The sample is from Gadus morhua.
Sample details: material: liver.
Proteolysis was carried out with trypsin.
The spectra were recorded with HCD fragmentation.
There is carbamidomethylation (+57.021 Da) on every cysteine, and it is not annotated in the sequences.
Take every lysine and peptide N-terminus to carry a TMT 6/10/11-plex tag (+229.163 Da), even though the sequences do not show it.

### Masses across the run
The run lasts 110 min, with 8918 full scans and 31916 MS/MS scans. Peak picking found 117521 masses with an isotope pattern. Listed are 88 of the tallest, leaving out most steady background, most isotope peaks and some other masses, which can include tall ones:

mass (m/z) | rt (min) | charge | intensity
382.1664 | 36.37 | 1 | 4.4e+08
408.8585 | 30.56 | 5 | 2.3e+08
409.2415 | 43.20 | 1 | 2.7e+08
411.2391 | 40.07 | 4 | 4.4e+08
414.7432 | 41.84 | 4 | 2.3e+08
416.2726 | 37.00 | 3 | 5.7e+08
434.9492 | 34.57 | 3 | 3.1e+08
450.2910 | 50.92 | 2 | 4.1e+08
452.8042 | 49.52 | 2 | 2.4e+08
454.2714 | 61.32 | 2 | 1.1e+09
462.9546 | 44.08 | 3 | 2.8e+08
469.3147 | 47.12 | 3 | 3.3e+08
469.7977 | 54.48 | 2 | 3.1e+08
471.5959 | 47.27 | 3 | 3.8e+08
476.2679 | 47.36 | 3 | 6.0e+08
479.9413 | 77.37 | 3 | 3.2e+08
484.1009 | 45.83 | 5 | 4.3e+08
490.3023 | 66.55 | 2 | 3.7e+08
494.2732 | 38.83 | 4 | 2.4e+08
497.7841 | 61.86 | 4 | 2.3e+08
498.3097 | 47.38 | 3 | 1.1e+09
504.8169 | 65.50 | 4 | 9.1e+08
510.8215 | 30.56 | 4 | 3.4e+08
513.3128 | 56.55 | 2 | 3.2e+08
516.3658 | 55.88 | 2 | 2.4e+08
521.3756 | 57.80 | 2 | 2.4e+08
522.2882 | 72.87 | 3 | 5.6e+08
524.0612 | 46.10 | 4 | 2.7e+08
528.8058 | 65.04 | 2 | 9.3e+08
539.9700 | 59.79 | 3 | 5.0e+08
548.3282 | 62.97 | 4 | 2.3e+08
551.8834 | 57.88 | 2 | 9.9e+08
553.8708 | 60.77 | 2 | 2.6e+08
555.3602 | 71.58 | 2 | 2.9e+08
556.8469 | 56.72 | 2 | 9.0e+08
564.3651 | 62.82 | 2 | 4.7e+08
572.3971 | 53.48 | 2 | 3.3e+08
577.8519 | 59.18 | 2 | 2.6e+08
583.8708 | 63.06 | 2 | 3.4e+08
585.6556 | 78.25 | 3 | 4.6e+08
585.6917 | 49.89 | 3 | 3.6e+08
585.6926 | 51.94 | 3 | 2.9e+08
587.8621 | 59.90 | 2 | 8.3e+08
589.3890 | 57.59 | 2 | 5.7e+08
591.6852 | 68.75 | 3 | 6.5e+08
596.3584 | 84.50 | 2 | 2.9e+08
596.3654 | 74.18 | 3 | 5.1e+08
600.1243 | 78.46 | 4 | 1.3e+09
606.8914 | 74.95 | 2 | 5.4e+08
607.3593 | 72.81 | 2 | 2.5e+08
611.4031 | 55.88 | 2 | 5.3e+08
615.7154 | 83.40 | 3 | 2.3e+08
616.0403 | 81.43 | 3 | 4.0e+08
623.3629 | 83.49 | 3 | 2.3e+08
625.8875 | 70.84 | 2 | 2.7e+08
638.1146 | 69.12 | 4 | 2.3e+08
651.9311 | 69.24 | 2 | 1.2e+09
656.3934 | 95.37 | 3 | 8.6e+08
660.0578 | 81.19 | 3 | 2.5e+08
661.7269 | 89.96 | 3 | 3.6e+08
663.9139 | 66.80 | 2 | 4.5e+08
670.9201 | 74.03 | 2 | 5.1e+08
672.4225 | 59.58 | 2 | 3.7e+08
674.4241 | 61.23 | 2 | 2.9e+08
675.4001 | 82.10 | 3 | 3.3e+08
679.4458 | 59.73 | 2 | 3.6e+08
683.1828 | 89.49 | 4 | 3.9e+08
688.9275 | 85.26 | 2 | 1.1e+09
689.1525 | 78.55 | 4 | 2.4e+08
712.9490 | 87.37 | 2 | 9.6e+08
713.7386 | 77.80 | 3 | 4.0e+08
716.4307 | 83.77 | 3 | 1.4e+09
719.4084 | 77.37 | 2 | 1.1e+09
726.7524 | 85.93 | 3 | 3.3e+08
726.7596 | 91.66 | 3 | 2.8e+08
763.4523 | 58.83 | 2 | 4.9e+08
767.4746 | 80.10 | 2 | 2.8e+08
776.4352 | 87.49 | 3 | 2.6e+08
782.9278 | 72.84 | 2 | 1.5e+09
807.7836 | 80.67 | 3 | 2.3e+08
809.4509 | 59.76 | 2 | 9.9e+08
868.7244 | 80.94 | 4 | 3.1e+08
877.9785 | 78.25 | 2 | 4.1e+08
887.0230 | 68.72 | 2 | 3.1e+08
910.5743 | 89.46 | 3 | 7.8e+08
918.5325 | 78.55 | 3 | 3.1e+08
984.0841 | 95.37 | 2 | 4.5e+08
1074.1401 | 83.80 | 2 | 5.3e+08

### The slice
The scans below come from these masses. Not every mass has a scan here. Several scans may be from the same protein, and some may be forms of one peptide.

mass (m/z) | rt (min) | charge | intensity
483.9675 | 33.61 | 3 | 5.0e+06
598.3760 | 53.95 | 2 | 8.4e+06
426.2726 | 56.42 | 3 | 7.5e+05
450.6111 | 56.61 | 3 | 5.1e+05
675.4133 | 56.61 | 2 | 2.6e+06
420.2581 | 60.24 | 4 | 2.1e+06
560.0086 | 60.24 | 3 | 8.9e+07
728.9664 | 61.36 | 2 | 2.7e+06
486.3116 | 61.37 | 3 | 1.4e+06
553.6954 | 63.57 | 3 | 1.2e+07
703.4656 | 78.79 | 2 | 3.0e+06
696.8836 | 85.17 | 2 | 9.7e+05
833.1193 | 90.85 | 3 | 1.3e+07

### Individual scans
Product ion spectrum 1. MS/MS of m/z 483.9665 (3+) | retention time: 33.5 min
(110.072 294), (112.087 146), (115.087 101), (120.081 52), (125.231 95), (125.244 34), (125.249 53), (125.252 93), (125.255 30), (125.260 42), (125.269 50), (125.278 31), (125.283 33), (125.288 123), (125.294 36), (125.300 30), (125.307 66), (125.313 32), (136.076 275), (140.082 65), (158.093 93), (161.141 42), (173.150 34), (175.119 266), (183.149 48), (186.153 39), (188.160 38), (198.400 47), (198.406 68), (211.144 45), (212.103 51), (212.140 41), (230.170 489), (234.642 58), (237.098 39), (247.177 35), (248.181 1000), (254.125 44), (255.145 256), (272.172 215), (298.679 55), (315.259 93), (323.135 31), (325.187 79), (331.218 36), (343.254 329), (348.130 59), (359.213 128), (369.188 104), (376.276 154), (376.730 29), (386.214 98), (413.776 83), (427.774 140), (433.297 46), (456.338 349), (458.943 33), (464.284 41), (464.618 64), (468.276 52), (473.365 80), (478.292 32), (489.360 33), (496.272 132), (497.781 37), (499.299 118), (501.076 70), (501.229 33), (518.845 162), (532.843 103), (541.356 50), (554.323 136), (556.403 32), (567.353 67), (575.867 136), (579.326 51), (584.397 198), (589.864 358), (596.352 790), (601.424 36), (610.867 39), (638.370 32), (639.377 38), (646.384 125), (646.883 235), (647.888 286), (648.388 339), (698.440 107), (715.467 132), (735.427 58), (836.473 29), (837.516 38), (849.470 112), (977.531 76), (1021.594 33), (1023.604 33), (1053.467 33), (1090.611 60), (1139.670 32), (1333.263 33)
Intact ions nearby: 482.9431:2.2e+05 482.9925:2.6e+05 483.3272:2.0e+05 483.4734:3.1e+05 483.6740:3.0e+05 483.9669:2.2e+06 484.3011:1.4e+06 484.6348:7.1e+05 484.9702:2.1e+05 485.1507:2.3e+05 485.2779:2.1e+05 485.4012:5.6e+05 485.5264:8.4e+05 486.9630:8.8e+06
Rank 1: LLQNRPLNPR [0.99]
Assignments:
112.087,R-NH3 immonium
158.093,y1-NH3
175.119,y1
230.170,tag ion
255.145,y2-NH3
272.172,y2
298.679,y5++
315.259,a1
325.187,int PLN
343.254,b1
369.188,y3-NH3
376.730,y6++
386.214,y3
427.774,b5++
456.338,b2
478.292,precursor-NH3+++
497.781,y8++
499.299,y4
532.843,b7++
554.323,y9++
556.403,a3
579.326,y5-NH3
584.397,b3
589.864,b8++
596.352,y5
698.440,b4
735.427,y6-NH3
837.516,b5-NH3
849.470,y7-NH3
977.531,y8-NH3
1090.611,y9-NH3

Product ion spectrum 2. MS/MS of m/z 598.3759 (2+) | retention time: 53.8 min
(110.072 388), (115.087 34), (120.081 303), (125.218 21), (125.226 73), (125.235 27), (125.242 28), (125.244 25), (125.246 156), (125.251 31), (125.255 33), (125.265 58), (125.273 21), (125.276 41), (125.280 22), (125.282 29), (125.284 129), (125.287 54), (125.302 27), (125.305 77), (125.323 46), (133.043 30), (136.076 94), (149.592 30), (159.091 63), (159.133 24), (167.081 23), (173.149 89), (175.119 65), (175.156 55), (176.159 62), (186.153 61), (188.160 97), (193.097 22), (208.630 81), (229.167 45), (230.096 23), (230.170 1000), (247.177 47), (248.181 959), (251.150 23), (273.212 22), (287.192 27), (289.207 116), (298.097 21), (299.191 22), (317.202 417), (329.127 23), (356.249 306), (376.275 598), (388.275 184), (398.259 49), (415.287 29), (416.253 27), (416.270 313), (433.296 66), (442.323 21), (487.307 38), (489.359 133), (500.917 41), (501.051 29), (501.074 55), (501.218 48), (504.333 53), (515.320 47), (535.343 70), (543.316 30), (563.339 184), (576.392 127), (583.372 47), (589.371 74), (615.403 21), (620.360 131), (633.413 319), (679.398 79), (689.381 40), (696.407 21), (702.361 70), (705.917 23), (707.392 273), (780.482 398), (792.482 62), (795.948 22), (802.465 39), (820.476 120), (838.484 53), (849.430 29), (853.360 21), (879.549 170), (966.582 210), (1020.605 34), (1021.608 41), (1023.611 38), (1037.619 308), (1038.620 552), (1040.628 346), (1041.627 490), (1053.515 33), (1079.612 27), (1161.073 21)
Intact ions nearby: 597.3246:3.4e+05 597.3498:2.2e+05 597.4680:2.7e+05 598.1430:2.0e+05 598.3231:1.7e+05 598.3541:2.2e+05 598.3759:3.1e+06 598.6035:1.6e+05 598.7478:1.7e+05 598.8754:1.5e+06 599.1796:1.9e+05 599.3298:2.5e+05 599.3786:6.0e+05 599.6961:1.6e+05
Rank 1: SVFGSIK [0.99]
Assignments:
120.081,F immonium
230.170,tag ion
289.207,a1
317.202,b1
376.275,y1
388.275,a2
398.259,b2-H2O
416.270,b2
489.359,y2
535.343,a3
563.339,b3
576.392,y3
589.371,precursor-H2O++
615.403,y4-H2O
620.360,b4
633.413,y4
679.398,a5
689.381,b5-H2O
707.392,b5
780.482,y5
792.482,a6
802.465,b6-H2O
820.476,b6
879.549,y6

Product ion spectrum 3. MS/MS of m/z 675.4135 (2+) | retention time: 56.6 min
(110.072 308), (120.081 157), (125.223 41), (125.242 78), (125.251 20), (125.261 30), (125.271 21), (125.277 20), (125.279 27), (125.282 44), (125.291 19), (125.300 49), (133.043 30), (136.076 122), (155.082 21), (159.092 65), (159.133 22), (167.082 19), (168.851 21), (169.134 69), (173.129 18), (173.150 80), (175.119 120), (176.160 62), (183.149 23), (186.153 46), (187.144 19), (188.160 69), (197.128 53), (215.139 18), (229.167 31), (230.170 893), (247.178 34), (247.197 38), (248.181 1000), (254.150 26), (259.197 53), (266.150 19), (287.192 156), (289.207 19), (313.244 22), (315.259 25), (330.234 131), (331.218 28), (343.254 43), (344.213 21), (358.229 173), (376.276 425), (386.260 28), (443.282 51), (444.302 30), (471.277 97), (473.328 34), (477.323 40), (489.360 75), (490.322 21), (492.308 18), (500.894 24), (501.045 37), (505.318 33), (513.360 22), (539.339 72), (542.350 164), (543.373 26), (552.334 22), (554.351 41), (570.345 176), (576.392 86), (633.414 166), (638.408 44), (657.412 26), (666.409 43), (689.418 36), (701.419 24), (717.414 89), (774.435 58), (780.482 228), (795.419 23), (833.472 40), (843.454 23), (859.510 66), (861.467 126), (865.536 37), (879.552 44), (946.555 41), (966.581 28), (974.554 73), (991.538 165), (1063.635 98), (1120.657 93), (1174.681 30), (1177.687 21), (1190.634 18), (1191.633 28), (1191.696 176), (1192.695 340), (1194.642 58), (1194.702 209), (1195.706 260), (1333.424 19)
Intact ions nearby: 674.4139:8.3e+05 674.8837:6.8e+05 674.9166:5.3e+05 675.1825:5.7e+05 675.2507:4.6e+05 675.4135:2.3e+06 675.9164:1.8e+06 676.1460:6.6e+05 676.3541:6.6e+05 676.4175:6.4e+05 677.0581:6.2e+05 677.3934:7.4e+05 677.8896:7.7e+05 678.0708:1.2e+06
Relative to scan 2, the neutral mass is about 154.08 Da heavier. Shared peaks include that scan's y1, y2, y3, y4, y5 and y6. Shifted by that mass: scan 2's b1 to 471.277 (b3 here), b2 to 570.345 (b4 here), b3 to 717.414 (b5 here), b4 to 774.435 (b6 here), b5 to 861.467 (b7 here).
Rank 1: GPSVFGSIK [0.99]
Assignments:
120.081,F immonium
230.170,tag ion
259.197,a1
287.192,b1
376.276,y1
443.282,a3
471.277,b3
489.360,y2
542.350,a4
552.334,b4-H2O
570.345,b4
576.392,y3
633.414,y4
666.409,precursor-H2O++
689.418,a5
717.414,b5
774.435,b6
780.482,y5
833.472,a7
843.454,b7-H2O
861.467,b7
879.552,y6
946.555,a8
966.581,y7
974.554,b8
1063.635,y8

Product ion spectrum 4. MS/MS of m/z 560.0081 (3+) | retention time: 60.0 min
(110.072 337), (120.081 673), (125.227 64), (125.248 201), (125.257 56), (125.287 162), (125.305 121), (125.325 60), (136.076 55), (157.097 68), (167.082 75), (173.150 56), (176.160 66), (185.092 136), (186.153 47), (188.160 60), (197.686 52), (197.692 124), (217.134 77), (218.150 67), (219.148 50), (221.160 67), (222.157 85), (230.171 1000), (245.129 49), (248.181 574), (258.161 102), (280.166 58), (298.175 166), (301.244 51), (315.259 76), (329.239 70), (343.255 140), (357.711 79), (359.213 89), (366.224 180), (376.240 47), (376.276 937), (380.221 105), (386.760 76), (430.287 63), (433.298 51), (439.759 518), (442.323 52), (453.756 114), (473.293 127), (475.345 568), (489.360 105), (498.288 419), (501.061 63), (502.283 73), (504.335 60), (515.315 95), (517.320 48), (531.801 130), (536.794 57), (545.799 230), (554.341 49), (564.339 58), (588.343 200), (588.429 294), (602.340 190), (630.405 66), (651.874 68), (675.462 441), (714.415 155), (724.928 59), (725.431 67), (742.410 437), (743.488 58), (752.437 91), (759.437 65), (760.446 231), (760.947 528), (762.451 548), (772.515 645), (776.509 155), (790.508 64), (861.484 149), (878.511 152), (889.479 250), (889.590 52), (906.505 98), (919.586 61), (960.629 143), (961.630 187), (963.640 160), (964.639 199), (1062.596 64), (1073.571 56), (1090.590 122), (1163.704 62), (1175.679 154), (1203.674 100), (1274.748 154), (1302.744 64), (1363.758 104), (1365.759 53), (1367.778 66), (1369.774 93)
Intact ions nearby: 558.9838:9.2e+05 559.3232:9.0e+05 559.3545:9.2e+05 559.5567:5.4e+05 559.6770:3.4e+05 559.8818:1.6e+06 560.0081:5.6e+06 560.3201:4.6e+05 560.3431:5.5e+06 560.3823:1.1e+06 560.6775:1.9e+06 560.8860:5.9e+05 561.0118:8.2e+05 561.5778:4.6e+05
Rank 1: ERPFFPSLVK [0.99]
Assignments:
120.081,F immonium
157.097,int PS-CO
167.082,int PS-H2O
185.092,int PS
217.134,int PF-CO
230.171,tag ion
245.129,int PF
258.161,b2++
298.175,b3-NH3++
359.213,b1
376.276,y1
380.221,b4++
386.760,y5++
453.756,b5++
475.345,y2
498.288,b2-NH3
502.283,b6++
515.315,b2
536.794,b7-H2O++
545.799,b7++
588.429,y3
602.340,b8++
651.874,b9++
675.462,y4
742.410,b4-NH3
759.437,b4
772.515,y5
878.511,a5
889.479,b5-NH3
906.505,b5
919.586,y6
1062.596,a7
1073.571,b7-NH3
1090.590,b7
1163.704,y8
1175.679,a8
1203.674,b8
1274.748,a9
1302.744,b9

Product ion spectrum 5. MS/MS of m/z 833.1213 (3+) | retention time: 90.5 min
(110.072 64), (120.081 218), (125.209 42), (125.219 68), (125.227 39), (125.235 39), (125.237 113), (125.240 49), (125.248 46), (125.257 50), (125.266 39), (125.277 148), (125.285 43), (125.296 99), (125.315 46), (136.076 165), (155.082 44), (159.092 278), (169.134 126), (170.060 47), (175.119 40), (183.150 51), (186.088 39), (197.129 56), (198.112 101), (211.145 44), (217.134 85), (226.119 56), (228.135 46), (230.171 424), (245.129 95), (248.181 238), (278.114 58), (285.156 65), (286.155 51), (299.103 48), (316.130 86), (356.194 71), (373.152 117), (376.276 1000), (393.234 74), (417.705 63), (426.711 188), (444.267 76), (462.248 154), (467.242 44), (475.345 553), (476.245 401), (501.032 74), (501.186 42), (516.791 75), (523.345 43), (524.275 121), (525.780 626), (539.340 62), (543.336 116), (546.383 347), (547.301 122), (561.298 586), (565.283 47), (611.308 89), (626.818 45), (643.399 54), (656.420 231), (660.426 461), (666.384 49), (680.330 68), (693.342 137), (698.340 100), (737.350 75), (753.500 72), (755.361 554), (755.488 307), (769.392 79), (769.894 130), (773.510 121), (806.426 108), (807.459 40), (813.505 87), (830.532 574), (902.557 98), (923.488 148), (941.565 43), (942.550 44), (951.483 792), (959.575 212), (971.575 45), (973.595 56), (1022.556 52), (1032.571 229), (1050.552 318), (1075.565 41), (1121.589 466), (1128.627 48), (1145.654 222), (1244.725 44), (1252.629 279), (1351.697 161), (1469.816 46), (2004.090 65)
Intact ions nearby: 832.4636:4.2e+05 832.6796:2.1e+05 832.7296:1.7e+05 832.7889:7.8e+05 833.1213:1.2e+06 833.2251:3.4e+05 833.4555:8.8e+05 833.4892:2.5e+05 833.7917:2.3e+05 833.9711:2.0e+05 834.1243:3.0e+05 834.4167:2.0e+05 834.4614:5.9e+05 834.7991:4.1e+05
Rank 1: YMSSGPVVAMVWEGLNAVK via the M+1 peak [0.99]
Assignments:
136.076,Y immonium
155.082,int GP
159.092,W immonium
169.134,int PV-CO
186.088,int NA
197.129,int PV
228.135,int LN
230.171,tag ion
285.156,int GLN
286.155,int VW
316.130,int WE
356.194,int GLNA
373.152,int WEG
376.276,y1
393.234,b1
475.345,y2
524.275,b2
546.383,y3
611.308,b3
643.399,y4-NH3
660.426,y4
680.330,b4-H2O
698.340,b4
737.350,b5-H2O
755.361,b5
773.510,y5
813.505,y6-NH3
830.532,y6
923.488,a7
941.565,y7-H2O
942.550,y7-NH3
951.483,b7
959.575,y7
1022.556,a8
1050.552,b8
1121.589,b9
1128.627,y8-NH3
1145.654,y8
1244.725,y9
1252.629,b10
1351.697,b11

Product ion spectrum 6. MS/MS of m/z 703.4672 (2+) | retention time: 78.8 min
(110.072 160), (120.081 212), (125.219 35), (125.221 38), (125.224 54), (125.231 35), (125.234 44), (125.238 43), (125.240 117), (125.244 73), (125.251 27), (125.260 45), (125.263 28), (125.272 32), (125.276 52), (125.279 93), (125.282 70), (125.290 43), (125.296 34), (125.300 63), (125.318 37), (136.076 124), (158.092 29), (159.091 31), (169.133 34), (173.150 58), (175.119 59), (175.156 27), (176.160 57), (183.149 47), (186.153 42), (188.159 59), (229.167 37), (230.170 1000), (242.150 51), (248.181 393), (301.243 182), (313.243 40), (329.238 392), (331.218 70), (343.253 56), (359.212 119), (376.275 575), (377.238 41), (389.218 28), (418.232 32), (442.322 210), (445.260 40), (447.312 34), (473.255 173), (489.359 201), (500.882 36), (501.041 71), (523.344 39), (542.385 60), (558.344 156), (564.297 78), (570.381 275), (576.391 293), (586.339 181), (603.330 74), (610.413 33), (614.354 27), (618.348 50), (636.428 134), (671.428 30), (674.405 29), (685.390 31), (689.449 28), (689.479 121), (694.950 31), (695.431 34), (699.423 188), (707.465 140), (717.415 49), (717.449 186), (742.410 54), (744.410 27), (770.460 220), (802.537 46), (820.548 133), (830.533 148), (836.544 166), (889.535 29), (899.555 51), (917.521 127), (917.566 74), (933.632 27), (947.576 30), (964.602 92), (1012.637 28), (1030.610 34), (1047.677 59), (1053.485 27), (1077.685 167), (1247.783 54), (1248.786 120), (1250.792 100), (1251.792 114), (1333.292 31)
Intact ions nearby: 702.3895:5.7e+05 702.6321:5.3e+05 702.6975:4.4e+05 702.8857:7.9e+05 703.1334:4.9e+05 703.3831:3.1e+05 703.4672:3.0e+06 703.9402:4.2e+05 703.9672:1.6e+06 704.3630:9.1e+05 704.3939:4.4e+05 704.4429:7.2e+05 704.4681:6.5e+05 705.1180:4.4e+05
Rank 1: VLQFISIK [0.90]
Assignments:
120.081,F immonium
230.170,tag ion
301.243,a1
329.238,b1
376.275,y1
389.218,int LQF
442.322,b2
489.359,y2
542.385,a3
570.381,b3
576.391,y3
689.479,y4
694.950,precursor-NH3++
717.449,b4
802.537,a5
830.533,b5
836.544,y5
899.555,b6-H2O
917.566,b6
947.576,y6-NH3
964.602,y6
1012.637,b7-H2O
1077.685,y7

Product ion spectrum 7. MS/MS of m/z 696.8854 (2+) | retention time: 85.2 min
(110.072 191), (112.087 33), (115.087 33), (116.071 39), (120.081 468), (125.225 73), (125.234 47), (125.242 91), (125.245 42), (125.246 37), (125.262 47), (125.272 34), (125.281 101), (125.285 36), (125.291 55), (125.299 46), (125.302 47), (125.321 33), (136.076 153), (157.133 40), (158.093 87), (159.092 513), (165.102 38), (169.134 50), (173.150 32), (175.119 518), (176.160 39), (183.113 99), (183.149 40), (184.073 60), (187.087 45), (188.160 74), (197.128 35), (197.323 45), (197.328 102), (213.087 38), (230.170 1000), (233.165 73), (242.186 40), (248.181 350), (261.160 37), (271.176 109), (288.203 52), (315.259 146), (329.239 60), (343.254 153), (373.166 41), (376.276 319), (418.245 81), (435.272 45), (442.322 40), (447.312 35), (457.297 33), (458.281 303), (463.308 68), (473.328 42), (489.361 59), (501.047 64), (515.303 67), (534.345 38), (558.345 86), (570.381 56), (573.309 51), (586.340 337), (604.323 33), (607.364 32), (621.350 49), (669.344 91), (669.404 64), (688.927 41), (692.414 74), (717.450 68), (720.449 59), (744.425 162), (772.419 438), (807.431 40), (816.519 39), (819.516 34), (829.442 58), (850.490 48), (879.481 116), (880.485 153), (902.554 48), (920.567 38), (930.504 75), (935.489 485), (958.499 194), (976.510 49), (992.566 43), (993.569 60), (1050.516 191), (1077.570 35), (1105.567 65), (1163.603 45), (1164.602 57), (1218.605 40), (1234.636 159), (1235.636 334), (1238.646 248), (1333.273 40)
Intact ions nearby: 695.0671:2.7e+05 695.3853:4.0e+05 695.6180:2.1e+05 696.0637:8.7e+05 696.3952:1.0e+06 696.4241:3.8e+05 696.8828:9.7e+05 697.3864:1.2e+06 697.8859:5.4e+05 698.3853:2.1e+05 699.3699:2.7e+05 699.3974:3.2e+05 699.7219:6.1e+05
Rank 1: IDGAWWFLR [0.99]
Assignments:
112.087,R-NH3 immonium
120.081,F immonium
158.093,y1-NH3
159.092,W immonium
175.119,y1
230.170,tag ion
271.176,y2-NH3
288.203,y2
315.259,a1
343.254,b1
418.245,y3-NH3
435.272,y3
458.281,b2
515.303,b3
558.345,a4
586.340,b4
604.323,y4-NH3
621.350,y4
744.425,a5
772.419,b5
807.431,y5
930.504,a6
935.489,y7
958.499,b6
1050.516,y8
1077.570,a7
1105.567,b7

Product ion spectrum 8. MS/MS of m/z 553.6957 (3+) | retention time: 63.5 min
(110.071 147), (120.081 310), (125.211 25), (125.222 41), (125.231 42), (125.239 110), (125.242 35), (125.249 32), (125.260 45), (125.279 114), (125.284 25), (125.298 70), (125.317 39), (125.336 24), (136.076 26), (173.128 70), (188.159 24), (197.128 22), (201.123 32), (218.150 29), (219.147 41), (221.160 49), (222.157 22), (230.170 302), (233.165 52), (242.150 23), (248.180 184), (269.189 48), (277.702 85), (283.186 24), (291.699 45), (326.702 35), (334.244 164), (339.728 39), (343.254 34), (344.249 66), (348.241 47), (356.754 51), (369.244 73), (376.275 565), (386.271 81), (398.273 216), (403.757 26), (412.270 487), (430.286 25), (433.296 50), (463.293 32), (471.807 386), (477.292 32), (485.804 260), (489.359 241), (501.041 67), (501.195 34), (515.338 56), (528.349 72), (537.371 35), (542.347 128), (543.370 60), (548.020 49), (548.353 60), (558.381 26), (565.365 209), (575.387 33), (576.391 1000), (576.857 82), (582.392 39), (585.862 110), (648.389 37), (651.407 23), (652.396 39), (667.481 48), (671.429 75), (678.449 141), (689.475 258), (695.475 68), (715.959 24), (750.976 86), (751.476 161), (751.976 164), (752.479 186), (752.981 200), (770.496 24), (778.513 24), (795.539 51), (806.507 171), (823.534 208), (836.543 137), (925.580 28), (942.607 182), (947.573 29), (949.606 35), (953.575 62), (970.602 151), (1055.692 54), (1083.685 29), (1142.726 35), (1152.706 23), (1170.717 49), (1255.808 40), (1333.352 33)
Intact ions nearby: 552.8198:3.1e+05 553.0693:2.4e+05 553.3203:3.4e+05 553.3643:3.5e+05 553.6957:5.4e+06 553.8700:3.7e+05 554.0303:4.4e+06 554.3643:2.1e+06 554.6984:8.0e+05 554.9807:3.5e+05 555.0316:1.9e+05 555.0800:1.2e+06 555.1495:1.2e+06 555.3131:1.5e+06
Compared with scan 6, the neutral mass is about 253.15 Da heavier. The peaks in common include scan 6's y1, y2, y3, y4 and y5. Shifted by that mass: that scan's b1 to 582.392 (b3 here), b2 to 695.475 (b4 here), b3 to 823.534 (b5 here), b4 to 970.602 (b6 here), b5 to 1083.685 (b7 here).
Rank 1: RPVLQFISIK [0.99]
Assignments:
120.081,F immonium
173.128,int IS-CO
197.128,int PV
201.123,int IS
230.170,tag ion
242.150,int LQ
283.186,b3-NH3++
291.699,b3++
339.728,b4-NH3++
348.241,b4++
376.275,y1
386.271,b1
403.757,b5-NH3++
412.270,b5++
477.292,b6-NH3++
485.804,b6++
489.359,y2
542.347,b7++
548.020,precursor-NH3+++
548.353,precursor-NH3+++ isotope
558.381,y3-H2O
565.365,b3-NH3
576.391,y3
576.857,b8-H2O++
582.392,b3
585.862,b8++
667.481,a4
678.449,b4-NH3
689.475,y4
695.475,b4
795.539,a5
806.507,b5-NH3
823.534,b5
836.543,y5
942.607,a6
947.573,y6-NH3
953.575,b6-NH3
970.602,b6
1055.692,a7
1083.685,b7
1142.726,a8
1152.706,b8-H2O
1170.717,b8

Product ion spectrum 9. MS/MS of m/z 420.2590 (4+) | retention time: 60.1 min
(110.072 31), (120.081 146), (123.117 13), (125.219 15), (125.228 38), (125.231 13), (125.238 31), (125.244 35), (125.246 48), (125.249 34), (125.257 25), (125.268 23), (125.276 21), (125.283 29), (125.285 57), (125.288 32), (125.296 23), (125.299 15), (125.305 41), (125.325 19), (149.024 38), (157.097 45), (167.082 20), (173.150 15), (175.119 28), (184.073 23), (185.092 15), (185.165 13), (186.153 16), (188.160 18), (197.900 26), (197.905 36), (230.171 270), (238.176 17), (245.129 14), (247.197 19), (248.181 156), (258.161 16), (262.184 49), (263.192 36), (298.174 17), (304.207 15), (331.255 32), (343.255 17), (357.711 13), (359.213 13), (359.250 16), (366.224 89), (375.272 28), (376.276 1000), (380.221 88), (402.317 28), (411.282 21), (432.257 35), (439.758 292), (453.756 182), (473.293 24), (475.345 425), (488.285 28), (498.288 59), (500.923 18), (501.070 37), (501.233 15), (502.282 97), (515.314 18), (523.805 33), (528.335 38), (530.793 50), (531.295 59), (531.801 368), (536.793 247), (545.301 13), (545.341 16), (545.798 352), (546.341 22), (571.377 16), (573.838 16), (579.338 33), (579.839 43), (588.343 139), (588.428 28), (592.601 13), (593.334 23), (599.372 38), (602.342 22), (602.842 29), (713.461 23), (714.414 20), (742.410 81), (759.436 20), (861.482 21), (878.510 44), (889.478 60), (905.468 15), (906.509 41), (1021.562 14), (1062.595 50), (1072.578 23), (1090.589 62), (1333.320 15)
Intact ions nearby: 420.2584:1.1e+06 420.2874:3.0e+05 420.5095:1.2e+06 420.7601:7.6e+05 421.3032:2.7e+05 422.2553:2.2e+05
The same neutral mass as scan 4, in a different charge state and at about the same time. Shared peaks include scan 4's b5++, b6++, b7, b7++, b8++, y1, y2 and y3.
Rank 1: ERPFFPSLVK [0.99]
Assignments:
120.081,F immonium
157.097,int PS-CO
167.082,int PS-H2O
185.092,int PS
230.171,tag ion
238.176,y2++
245.129,int PF
258.161,b2++
298.174,b3-NH3++
359.213,b1
359.250,y1-NH3
376.276,y1
380.221,b4++
453.756,b5++
475.345,y2
498.288,b2-NH3
502.282,b6++
515.314,b2
536.793,b7-H2O++
545.798,b7++
573.838,y8-NH3++
588.428,y3
593.334,b8-H2O++
602.342,b8++
602.842,b8++ isotope
742.410,b4-NH3
759.436,b4
878.510,a5
889.478,b5-NH3
906.509,b5
1062.595,a7
1072.578,b7-H2O
1090.589,b7

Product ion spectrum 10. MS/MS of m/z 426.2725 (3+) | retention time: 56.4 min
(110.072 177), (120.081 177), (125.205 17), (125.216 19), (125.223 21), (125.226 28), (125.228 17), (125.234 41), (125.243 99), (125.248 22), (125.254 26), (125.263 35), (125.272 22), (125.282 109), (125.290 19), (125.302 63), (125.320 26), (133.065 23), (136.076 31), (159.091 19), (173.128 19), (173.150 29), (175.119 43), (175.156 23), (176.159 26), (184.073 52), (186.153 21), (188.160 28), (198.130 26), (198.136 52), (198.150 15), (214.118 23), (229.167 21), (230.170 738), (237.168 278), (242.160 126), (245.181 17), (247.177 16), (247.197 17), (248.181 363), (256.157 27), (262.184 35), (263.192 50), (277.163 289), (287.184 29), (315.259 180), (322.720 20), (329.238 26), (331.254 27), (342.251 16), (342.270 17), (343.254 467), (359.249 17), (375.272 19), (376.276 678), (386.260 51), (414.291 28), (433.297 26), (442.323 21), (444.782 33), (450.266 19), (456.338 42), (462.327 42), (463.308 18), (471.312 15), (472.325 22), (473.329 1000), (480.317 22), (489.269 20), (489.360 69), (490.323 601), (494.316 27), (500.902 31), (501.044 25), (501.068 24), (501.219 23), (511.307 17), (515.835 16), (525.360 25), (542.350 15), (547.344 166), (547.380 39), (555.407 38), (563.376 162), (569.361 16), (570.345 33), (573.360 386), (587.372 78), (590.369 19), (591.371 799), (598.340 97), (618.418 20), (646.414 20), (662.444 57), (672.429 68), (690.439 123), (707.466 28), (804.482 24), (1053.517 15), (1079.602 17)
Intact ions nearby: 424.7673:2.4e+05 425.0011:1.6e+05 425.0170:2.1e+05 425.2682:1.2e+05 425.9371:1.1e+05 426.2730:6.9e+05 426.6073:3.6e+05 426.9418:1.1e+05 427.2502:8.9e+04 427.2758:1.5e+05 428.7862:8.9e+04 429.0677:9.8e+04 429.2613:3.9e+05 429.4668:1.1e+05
Rank 1: IFTVNPK [0.95]
Assignments:
120.081,F immonium
214.118,int VN
230.170,tag ion
237.168,y2++
315.259,a1
343.254,b1
359.249,y1-NH3
376.276,y1
462.327,a2
473.329,y2
490.323,b2
563.376,a3
569.361,y3-H2O
570.345,y3-NH3
573.360,b3-H2O
587.372,y3
591.371,b3
662.444,a4
672.429,b4-H2O
690.439,b4
804.482,b5

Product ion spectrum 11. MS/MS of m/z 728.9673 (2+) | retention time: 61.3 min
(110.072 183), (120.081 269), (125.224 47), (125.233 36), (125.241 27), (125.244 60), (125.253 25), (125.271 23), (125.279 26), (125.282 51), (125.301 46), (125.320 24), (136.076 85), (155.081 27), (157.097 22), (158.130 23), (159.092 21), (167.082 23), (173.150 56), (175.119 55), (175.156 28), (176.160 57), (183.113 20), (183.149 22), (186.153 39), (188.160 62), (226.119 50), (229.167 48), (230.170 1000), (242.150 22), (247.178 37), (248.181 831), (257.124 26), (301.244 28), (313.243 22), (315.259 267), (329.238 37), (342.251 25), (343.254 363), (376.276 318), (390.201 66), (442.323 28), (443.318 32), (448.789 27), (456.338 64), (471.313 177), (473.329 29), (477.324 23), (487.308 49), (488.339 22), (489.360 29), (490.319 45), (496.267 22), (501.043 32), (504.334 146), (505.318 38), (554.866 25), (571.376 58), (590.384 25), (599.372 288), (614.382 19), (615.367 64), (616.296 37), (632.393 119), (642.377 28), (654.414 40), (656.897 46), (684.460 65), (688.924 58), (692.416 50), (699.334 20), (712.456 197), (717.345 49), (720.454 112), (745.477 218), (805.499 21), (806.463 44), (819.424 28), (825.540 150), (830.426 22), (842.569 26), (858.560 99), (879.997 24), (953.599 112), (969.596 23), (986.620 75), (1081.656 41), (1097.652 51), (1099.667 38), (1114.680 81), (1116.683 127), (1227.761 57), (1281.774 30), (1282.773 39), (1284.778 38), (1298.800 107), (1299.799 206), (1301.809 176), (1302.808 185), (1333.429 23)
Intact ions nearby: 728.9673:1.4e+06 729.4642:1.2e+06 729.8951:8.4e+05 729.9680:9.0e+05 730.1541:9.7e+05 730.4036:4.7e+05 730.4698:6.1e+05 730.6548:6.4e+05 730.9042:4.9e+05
Rank 1: LQQILQQK [0.99]
Assignments:
230.170,tag ion
315.259,a1
343.254,b1
376.276,y1
443.318,a2
471.313,b2
487.308,y2-NH3
504.334,y2
571.376,a3
599.372,b3
614.382,y3-H2O
615.367,y3-NH3
632.393,y3
684.460,a4
712.456,b4
720.454,precursor-NH3++
745.477,y4
825.540,b5
858.560,y5
953.599,b6
969.596,y6-NH3
986.620,y6
1081.656,b7
1097.652,y7-NH3
1114.680,y7

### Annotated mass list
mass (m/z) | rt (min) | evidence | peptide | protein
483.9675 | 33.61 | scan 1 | LLQNRPLNPR | nudt9
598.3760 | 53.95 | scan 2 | SVFGSIK | Dehydrogenase/reductase SDR family member 11-like (A0A8C5F6D3)
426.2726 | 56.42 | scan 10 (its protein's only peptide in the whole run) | IFTVNPK | lpin2 (rests on one peptide)
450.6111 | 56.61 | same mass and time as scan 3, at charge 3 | GPSVFGSIK | Dehydrogenase/reductase SDR family member 11-like (A0A8C5F6D3)
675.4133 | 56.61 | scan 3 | GPSVFGSIK | Dehydrogenase/reductase SDR family member 11-like (A0A8C5F6D3)
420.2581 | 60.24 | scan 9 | ERPFFPSLVK | Nucleoside diphosphate kinase (A0A8C5B9U3)
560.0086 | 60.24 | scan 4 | ERPFFPSLVK | Nucleoside diphosphate kinase (A0A8C5B9U3)
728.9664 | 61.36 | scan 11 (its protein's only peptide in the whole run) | LQQILQQK | stx7l (rests on one peptide)
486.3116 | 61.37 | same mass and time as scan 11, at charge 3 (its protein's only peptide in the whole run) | LQQILQQK | stx7l (rests on one peptide)
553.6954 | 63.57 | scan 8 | RPVLQFISIK | nudt9
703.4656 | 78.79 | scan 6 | VLQFISIK | nudt9
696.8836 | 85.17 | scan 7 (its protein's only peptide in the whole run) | IDGAWWFLR | tinagl1 (rests on one peptide)
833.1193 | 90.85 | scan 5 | YMSSGPVVAMVWEGLNAVK via the M+1 peak | Nucleoside diphosphate kinase (A0A8C5B9U3)

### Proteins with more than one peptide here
- Scans 1, 6 and 8: 3 peptides of Nudix (nucleoside diphosphate linked moiety X)-type motif 9 (nudt9, A0A8C5F6H9). These scans cover residues 259-268 and 311-320 of its 456 residues.
- Scans 2 and 3: 2 peptides of Dehydrogenase/reductase SDR family member 11-like (LOC115561543, A0A8C5F6D3). These scans cover residues 212-220 of its 255 residues.
- Scans 4, 5 and 9: 2 peptides of Nucleoside diphosphate kinase (A0A8C5B9U3). These scans cover residues 95-123 of its 246 residues.